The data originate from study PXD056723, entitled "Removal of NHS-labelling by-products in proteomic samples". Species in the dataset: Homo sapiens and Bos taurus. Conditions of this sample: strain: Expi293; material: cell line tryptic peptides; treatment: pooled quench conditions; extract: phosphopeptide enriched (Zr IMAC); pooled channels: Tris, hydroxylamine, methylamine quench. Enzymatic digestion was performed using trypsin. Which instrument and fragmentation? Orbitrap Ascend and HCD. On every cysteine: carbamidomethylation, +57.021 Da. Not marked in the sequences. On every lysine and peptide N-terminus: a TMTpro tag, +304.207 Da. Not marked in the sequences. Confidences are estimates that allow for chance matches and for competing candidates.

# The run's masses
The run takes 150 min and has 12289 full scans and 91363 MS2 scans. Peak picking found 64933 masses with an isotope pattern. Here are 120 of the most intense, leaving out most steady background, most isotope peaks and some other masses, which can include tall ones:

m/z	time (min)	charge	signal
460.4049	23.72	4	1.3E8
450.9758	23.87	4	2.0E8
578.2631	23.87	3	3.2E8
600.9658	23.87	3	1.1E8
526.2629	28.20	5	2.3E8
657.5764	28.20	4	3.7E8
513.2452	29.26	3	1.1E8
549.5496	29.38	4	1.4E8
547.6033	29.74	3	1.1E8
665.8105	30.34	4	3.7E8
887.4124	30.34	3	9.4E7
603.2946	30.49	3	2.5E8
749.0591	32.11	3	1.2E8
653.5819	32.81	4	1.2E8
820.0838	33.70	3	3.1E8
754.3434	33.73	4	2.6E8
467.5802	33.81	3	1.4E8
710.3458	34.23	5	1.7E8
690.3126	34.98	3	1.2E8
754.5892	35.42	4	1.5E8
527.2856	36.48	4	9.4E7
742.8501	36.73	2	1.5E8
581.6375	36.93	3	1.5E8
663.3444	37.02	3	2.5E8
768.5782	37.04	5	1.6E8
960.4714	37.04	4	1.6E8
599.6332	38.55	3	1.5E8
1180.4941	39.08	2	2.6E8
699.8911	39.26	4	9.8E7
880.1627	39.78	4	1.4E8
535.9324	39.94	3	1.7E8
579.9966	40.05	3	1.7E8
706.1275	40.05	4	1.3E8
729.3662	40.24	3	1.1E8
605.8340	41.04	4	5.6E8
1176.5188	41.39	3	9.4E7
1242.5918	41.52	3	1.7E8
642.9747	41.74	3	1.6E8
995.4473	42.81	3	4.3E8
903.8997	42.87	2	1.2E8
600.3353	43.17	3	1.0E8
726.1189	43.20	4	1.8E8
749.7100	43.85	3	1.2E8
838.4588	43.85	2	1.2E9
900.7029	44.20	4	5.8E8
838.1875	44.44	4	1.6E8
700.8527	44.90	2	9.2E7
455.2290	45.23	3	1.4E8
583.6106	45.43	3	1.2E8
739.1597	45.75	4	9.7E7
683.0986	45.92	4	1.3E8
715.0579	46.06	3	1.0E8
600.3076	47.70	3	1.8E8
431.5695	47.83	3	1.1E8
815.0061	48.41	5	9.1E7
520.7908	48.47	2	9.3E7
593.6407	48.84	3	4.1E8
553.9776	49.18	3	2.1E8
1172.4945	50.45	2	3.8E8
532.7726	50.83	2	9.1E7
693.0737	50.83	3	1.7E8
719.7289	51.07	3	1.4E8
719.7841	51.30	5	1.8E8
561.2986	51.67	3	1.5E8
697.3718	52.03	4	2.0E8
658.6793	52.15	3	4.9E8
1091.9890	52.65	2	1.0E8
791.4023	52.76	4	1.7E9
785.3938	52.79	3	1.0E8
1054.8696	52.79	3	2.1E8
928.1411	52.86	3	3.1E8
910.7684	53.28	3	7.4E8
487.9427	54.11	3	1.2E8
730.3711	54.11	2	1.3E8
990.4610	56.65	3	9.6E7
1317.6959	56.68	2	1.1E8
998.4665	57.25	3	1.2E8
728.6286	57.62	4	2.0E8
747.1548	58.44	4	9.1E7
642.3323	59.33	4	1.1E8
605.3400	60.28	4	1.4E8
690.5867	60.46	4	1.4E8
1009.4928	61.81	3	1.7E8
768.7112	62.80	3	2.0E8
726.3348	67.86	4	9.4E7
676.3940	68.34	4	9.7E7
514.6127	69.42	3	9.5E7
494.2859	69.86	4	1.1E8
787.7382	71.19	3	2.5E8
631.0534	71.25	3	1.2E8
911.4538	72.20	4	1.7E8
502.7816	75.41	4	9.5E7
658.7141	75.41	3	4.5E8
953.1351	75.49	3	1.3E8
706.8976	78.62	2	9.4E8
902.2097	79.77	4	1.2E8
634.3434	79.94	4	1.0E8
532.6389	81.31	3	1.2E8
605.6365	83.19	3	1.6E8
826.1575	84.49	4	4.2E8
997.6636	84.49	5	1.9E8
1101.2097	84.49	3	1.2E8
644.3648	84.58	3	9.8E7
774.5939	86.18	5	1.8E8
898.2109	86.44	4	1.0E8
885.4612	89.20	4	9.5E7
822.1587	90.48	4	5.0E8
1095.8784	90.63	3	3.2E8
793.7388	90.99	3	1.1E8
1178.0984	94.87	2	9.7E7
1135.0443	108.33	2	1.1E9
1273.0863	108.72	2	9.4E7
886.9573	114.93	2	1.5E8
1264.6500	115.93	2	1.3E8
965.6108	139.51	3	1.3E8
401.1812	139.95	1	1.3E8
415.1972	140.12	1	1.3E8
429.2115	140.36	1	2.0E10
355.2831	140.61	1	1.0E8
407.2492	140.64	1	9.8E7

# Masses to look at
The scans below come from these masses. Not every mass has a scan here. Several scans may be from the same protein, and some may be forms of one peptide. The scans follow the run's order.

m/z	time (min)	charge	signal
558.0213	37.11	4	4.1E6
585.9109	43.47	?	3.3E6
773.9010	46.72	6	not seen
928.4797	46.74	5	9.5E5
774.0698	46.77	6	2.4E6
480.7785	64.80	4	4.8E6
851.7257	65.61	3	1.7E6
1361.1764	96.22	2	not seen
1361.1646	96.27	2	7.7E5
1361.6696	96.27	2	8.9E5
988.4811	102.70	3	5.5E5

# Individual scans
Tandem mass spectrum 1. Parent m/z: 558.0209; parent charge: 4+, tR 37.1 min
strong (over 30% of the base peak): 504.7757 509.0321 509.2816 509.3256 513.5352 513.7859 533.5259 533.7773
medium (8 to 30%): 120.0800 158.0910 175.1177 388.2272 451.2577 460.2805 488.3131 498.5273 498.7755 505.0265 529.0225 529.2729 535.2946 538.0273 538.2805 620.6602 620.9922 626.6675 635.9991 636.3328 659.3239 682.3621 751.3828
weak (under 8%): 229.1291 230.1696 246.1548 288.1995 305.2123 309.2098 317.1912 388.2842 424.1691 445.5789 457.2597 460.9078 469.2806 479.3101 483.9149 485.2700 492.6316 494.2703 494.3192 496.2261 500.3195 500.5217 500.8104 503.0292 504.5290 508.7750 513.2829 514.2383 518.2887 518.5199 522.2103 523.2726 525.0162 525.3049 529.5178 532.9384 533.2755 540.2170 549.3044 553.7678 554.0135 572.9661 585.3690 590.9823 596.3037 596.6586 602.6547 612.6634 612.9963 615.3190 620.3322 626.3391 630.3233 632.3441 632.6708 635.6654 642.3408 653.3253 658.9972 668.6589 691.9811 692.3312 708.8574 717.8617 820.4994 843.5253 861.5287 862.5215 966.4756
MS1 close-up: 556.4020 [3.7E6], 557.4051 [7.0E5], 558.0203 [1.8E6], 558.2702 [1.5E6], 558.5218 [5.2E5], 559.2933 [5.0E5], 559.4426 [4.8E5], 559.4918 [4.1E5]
Peptide call: RRPQS(+79.97)RSQS(+79.97)FFAAAR
Estimated confidence: fair, 65%
Not ruled out: RRPQSRS(+79.97)QS(+79.97)FFAAAR [speculative, 20%]; RRPQS(+79.97)RS(+79.97)QSFFAAAR [speculative, 10%]
The fragments leave the site open.
From: Insulin receptor substrate 4 (IRS4, O14654)
Fragment matches, assuming the first: F immonium (120.0800), y1-17 (158.0910), y1 (175.1177), y2-17 (229.1291), y2 (246.1548), intact tag (305.2123), b2^2 (309.2098), y3 (317.1912), y4 (388.2272), b8^3 (460.9078), precursor-98^4 (533.5259), precursor-98^4 13C (533.7773), y5 (535.2946), precursor-17^4 (553.7678), precursor-17^4 13C (554.0135), y6 (682.3621), y7-98 (751.3828), y9-98 (966.4756)

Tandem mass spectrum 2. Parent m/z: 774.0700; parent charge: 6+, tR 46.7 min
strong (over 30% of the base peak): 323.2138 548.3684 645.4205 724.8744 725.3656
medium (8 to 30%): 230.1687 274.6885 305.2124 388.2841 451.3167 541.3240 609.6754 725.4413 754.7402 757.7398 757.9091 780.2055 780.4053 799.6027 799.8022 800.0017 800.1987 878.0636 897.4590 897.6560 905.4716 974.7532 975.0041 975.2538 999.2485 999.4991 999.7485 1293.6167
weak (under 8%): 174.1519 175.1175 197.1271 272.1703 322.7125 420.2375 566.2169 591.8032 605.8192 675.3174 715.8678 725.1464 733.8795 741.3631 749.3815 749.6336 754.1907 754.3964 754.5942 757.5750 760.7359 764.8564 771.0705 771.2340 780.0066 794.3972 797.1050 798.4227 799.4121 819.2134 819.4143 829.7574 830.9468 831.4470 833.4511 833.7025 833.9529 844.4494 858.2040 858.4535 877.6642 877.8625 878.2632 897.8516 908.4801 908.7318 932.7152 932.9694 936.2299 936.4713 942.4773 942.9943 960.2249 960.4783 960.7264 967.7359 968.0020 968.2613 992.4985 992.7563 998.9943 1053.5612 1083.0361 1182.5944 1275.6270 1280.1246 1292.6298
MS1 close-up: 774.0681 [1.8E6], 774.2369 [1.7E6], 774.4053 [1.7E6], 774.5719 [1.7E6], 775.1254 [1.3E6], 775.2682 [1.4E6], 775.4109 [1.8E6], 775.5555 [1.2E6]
Peptide call: DAASKPSGEGSFSKPGDGGS(+79.97)PSKPSDHEPPK selected as M+1
Estimated confidence: tentative, 45%
Not ruled out: DAASKPSGEGSFS(+79.97)KPGDGGSPSKPSDHEPPK selected as M+1 [speculative, 15%]; DAASKPSGEGSFSKPGDGGSPS(+79.97)KPSDHEPPK selected as M+1 [speculative, 15%]; DAASKPSGEGSFSKPGDGGSPSKPS(+79.97)DHEPPK selected as M+1 [speculative, 5%]
The fragments leave the site open.
From: Insulin receptor substrate 4 (IRS4, O14654), if the peptide is right
Fragment matches, assuming the first: y2^2 (274.6885), intact tag (305.2124), y3^2 (323.2138), b1 (420.2375), y1 (451.3167), b5^2 (541.3240), y2 (548.3684), int(PSDHE) (566.2169), y8^2 (605.8192), y11^3 (609.6754), y3 (645.4205), precursor-98^6 (757.5750), precursor-98^6 13C (757.7398), precursor-98^6 13C2 (757.9091), precursor-17^6 (771.0705), precursor-17^6 13C (771.2340), b11^2 (798.4227), b17^3 (844.4494), b22^3 (999.4991)

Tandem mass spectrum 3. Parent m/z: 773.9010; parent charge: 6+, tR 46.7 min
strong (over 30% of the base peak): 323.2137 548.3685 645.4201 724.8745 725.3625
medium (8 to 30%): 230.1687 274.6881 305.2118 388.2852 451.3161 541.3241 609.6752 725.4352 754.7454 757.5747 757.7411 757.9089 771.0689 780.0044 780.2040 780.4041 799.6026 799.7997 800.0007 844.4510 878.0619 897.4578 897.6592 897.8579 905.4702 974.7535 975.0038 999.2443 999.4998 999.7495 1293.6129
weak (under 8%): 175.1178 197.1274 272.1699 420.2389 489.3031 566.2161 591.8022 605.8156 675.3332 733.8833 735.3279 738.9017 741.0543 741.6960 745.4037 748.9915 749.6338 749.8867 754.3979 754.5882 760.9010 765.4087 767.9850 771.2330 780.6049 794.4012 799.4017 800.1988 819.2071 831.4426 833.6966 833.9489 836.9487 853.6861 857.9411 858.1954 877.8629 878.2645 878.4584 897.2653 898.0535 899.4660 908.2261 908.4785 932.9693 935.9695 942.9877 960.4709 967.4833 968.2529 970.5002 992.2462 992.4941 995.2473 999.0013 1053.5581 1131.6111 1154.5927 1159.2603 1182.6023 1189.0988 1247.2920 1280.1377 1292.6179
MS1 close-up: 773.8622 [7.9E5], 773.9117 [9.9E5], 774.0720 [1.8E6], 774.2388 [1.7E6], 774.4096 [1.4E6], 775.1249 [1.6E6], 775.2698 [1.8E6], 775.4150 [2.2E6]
Peptide call: DAASKPSGEGSFSKPGDGGS(+79.97)PSKPSDHEPPK
Estimated confidence: tentative, 40%
Not ruled out: DAASKPSGEGS(+79.97)FSKPGDGGSPSKPSDHEPPK [speculative, 10%]; DAASKPSGEGSFSKPGDGGSPS(+79.97)KPSDHEPPK [speculative, 10%]; DAASKPS(+79.97)GEGSFSKPGDGGSPSKPSDHEPPK [speculative, 10%]
The fragments leave the site open.
From: Insulin receptor substrate 4 (IRS4, O14654), if the peptide is right
Fragment matches, assuming the first: y2^2 (274.6881), intact tag (305.2118), y3^2 (323.2137), b1 (420.2389), y1 (451.3161), b5^2 (541.3241), y2 (548.3685), int(PSDHE) (566.2161), y8^2 (605.8156), y11^3 (609.6752), y3 (645.4201), y15^3 (741.6960), b14^3 (754.7454), precursor-98^6 (757.5747), precursor-98^6 13C (757.7411), precursor-98^6 13C2 (757.9089), precursor-17^6 (771.0689), precursor-17^6 13C (771.2330), b17^3 (844.4510), b22^3 (999.4998)

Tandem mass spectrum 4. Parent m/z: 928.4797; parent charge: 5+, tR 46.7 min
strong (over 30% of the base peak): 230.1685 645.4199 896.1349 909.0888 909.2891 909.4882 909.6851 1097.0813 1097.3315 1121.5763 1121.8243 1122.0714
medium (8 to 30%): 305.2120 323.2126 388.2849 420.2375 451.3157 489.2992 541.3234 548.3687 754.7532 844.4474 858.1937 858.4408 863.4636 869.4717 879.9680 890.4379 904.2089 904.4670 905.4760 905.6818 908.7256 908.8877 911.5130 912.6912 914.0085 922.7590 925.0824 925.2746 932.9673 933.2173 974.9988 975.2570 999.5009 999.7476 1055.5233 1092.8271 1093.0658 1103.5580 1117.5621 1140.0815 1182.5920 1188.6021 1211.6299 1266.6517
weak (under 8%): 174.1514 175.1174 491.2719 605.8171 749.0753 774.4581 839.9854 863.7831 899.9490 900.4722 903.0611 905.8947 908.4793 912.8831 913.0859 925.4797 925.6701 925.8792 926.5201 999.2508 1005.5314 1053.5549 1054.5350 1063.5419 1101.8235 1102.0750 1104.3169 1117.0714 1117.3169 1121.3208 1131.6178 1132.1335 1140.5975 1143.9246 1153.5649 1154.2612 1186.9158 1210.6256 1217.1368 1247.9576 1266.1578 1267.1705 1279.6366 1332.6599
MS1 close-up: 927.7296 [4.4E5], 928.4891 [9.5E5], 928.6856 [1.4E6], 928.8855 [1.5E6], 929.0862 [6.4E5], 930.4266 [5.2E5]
Peptide call: DAASKPSGEGSFSKPGDGGS(+79.97)PSKPSDHEPPK
Estimated confidence: good, 95%
Not ruled out: none found
From: Insulin receptor substrate 4 (IRS4, O14654)
Fragment matches: intact tag (305.2120), y3^2 (323.2126), b1 (420.2375), y1 (451.3157), b2 (491.2719), b5^2 (541.3234), y2 (548.3687), y8^2 (605.8171), y3 (645.4199), b14^3 (754.7532), y4 (774.4581), b17^3 (844.4474), b18^3 (863.4636), precursor-98^5 (908.8877), y5 (911.5130), y11^2 (914.0085), precursor-17^5 (925.0824), b22^3 (999.5009), y14-98^2 (1005.5314), y14^2 (1054.5350), b14^2 (1131.6178), y17-98^2 (1140.0815), y8 (1210.6256), y8 13C (1211.6299), b17^2 (1266.1578), b17^2 13C (1266.6517)

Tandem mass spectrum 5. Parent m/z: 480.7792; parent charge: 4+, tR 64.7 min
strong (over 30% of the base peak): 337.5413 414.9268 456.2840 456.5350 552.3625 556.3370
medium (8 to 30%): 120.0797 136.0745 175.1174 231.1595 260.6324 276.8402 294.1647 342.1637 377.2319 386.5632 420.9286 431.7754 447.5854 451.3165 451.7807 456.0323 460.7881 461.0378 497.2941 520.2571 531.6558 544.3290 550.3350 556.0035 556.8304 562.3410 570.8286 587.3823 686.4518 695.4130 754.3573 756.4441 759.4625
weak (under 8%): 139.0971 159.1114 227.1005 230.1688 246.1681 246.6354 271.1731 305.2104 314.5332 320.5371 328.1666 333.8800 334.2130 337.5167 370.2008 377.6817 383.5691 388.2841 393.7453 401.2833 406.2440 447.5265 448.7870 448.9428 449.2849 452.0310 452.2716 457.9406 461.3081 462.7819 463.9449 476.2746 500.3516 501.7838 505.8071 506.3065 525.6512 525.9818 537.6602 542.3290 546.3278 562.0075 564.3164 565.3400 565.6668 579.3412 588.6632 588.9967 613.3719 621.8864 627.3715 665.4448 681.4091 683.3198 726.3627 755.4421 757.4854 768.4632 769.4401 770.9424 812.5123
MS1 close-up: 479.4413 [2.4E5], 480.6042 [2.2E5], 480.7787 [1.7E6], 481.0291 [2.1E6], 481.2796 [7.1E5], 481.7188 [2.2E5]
Peptide call: RPNRLS(+79.97)FITK
Estimated confidence: fair, 80%
Not ruled out: none found
From: Insulin receptor substrate 4 (IRS4, O14654), if the peptide is right
Fragment matches: F immonium (120.0797), b1^2 (231.1595), b2-17^2 (271.1731), b4^3 (276.8402), intact tag (305.2104), b5^3 (314.5332), b6^3 (370.2008), b4-17^2 (406.2440), y1 (451.3165), precursor-98^4 (456.2840), precursor-98^4 13C (456.5350), b1 (461.3081), b5-17^2 (462.7819), precursor-18^4 (476.2746), b6-98^2 (505.8071), y2 (552.3625), b7-98^2 (579.3412), y3 (665.4448), y9-98^2 (681.4091), y4 (812.5123)

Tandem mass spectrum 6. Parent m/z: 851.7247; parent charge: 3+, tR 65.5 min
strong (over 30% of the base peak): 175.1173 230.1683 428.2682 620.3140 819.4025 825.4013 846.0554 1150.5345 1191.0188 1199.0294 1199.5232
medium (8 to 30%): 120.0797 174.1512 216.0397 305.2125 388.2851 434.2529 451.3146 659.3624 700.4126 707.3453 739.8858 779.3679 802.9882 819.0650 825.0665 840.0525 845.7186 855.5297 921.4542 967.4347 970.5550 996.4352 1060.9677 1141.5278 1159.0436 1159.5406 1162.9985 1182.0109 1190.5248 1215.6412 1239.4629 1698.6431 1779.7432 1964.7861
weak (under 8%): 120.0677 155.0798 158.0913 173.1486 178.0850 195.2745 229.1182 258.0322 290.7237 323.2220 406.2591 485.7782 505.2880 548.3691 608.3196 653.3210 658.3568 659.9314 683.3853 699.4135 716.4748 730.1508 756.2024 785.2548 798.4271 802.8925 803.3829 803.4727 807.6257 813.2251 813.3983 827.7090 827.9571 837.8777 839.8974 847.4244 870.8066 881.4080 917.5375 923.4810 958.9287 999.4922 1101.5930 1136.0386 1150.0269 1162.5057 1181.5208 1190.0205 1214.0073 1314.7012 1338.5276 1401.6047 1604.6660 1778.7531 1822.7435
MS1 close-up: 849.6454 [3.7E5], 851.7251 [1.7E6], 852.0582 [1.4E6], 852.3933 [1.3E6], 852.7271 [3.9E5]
Peptide call: EADSSSDY(+79.97)VNMDFTKR
Estimated confidence: firm, 99%
Not ruled out: none found
From: Insulin receptor substrate 4 (IRS4, O14654)
Fragment matches: F immonium (120.0797), y1-17 (158.0913), y1 (175.1173), Y(ph) immonium (216.0397), intact tag (305.2125), a1 (406.2591), y4^2 (428.2682), b1 (434.2529), y5^2 (485.7782), b2 (505.2880), y7^2 (608.3196), b3 (620.3140), b4 (707.3453), y9^2 (779.3679), precursor-98^3 (819.0650), precursor-98^3 13C (819.4025), precursor-18^3 (845.7186), precursor-17^3 (846.0554), y4 (855.5297), b6 (881.4080), y13^2 (967.4347), y5 (970.5550), b7 (996.4352), y6 (1101.5930), b15-17^2 (1181.5208), b15^2 (1190.0205), y7 (1215.6412), b8 (1239.4629), y8 (1314.7012), b9 (1338.5276), b12 (1698.6431)

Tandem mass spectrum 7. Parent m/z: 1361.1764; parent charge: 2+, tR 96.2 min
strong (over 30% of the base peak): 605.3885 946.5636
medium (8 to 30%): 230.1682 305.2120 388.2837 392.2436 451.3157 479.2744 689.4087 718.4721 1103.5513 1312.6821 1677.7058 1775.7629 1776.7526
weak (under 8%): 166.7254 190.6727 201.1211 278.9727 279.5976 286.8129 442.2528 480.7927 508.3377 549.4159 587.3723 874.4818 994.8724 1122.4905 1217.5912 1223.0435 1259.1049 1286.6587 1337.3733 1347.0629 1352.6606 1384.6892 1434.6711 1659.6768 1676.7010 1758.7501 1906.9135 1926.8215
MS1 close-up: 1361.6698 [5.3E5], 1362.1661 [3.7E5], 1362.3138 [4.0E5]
Peptide call: SSPLGQNDNSEY(+79.97)VPMLPGK
Estimated confidence: good, 85%
Not ruled out: SSPLGQNDNS(+79.97)EYVPMLPGK [speculative, 10%]
The fragments leave the site open.
From: Insulin receptor substrate 4 (IRS4, O14654)
Fragment matches, assuming the first: intact tag (305.2120), b1 (392.2436), y1 (451.3157), b2 (479.2744), y2 (508.3377), y3 (605.3885), b4 (689.4087), y4 (718.4721), b6 (874.4818), y6 (946.5636), b8 (1103.5513), b9 (1217.5912), precursor-17^2 (1352.6606), b12-17 (1659.6768), b12 (1676.7010), b13-17 (1758.7501), b13 (1775.7629), b13 13C (1776.7526)

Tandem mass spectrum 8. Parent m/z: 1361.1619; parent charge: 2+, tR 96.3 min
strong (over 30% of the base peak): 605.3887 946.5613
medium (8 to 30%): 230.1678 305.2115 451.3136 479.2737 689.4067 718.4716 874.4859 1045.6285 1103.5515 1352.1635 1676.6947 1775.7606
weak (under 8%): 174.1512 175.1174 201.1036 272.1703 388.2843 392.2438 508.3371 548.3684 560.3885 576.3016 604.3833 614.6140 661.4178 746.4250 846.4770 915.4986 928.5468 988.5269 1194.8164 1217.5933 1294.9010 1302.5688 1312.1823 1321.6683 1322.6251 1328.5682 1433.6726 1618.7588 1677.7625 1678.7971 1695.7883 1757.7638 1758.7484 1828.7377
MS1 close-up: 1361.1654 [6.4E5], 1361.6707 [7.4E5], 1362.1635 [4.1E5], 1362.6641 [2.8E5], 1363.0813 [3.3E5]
The same precursor as scan 7 and at about the same time. The peaks in common include scan 7's b9, b12, b13, y1, y2, y3, y4 and y6.
Peptide call: SSPLGQNDNSEY(+79.97)VPMLPGK
Estimated confidence: firm, 98%
Not ruled out: none found
From: Insulin receptor substrate 4 (IRS4, O14654)
Fragment matches: intact tag (305.2115), b1 (392.2438), y1 (451.3136), b2 (479.2737), y2 (508.3371), y3 (605.3887), a4 (661.4178), b4 (689.4067), y4 (718.4716), b5 (746.4250), b6 (874.4859), y6 (946.5613), b7 (988.5269), y7 (1045.6285), b8 (1103.5515), b9 (1217.5933), precursor-98^2 (1312.1823), precursor-18^2 (1352.1635), b11 (1433.6726), y11 (1618.7588), b12 (1676.6947), b13-18 (1757.7638), b13-17 (1758.7484), b13 (1775.7606)

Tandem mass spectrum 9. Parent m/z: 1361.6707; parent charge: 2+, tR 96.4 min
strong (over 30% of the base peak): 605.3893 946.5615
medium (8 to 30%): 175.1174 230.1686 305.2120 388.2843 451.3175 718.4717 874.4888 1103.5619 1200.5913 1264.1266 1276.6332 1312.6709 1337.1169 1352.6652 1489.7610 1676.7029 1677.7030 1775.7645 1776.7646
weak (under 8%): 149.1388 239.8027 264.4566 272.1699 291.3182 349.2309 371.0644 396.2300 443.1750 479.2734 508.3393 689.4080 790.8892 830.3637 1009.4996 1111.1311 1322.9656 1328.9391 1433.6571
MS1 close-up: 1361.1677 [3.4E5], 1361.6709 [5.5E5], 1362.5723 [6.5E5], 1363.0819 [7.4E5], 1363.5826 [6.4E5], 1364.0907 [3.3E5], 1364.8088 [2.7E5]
Peptide call: SSPLGQNDNSEY(+79.97)VPMLPGK selected as M+1
Estimated confidence: good, 95%
Not ruled out: none found
From: Insulin receptor substrate 4 (IRS4, O14654)
Fragment matches: intact tag (305.2120), y1 (451.3175), b2 (479.2734), y2 (508.3393), y3 (605.3893), b4 (689.4080), y4 (718.4717), b6 (874.4888), y6 (946.5615), b8 (1103.5619), precursor-17^2 (1352.6652), b11 (1433.6571), b12 (1676.7029), b12 13C (1677.7030), b13 (1775.7645), b13 13C (1776.7646)

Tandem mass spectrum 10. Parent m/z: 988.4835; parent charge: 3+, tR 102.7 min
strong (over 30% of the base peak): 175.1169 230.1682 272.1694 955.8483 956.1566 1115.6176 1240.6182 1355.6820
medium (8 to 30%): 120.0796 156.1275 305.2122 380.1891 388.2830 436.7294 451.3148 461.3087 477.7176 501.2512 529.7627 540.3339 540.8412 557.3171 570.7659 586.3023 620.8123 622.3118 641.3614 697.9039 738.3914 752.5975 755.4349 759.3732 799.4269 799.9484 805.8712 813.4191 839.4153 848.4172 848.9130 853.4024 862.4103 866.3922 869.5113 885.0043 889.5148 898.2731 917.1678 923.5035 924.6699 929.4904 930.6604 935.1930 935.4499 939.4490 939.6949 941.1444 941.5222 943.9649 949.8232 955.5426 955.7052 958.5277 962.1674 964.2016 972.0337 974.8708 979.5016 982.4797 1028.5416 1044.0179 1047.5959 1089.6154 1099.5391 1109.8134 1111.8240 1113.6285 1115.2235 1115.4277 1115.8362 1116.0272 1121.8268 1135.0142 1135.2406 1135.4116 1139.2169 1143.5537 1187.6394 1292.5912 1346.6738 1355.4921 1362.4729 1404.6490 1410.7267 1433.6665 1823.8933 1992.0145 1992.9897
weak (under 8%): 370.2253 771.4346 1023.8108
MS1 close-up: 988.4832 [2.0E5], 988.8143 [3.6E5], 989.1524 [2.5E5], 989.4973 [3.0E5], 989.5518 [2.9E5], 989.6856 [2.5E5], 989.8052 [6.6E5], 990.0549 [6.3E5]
Peptide call: RESNT(+79.97)PAPSTQGLPDSWGIIAEPR
Estimated confidence: good, 85%
Not ruled out: RES(+79.97)NTPAPSTQGLPDSWGIIAEPR [speculative, 5%]
The fragments leave the site open.
From: Insulin receptor substrate 4 (IRS4, O14654)
Fragment matches, assuming the first: y1 (175.1169), y2 (272.1694), intact tag (305.2122), b1 (461.3087), b5-18^2 (477.7176), b7^2 (570.7659), y11^2 (620.8123), y7 (755.4349), b12^2 (805.8712), b13-98^2 (813.4191), b13-18^2 (853.4024), b13^2 (862.4103), y8-18 (923.5035), y8 (941.5222), precursor-18^3 (982.4797), y9 (1028.5416), y21-18^2 (1135.0142), y10 (1143.5537), y11 (1240.6182), y13 (1410.7267), y17 (1823.8933), y19 (1992.0145)

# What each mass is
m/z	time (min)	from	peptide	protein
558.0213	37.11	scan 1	RRPQS(+79.97)RSQS(+79.97)FFAAAR (site uncertain)	IRS4
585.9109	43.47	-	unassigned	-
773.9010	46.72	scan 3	DAASKPSGEGSFSKPGDGGS(+79.97)PSKPSDHEPPK (only a guess)	IRS4, if the peptide is right
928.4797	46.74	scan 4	DAASKPSGEGSFSKPGDGGS(+79.97)PSKPSDHEPPK	IRS4
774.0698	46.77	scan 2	DAASKPSGEGSFSKPGDGGS(+79.97)PSKPSDHEPPK selected as M+1 (only a guess)	IRS4, if the peptide is right
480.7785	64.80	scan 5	RPNRLS(+79.97)FITK (uncertain)	IRS4, if the peptide is right
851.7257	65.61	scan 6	EADSSSDY(+79.97)VNMDFTKR	IRS4
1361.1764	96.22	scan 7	SSPLGQNDNSEY(+79.97)VPMLPGK (site uncertain)	IRS4
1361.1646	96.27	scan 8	SSPLGQNDNSEY(+79.97)VPMLPGK	IRS4
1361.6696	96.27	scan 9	SSPLGQNDNSEY(+79.97)VPMLPGK selected as M+1	IRS4
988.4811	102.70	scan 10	RESNT(+79.97)PAPSTQGLPDSWGIIAEPR (site uncertain)	IRS4

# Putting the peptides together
- Scans 1, 4, 6, 7, 8, 9 and 10: 5 peptides of Insulin receptor substrate 4 (IRS4, O14654). These scans cover residues 817-835, 853-883, 914-952 and 1083-1097 of its 1257 residues. Scans 2, 3 and 5 may belong here too.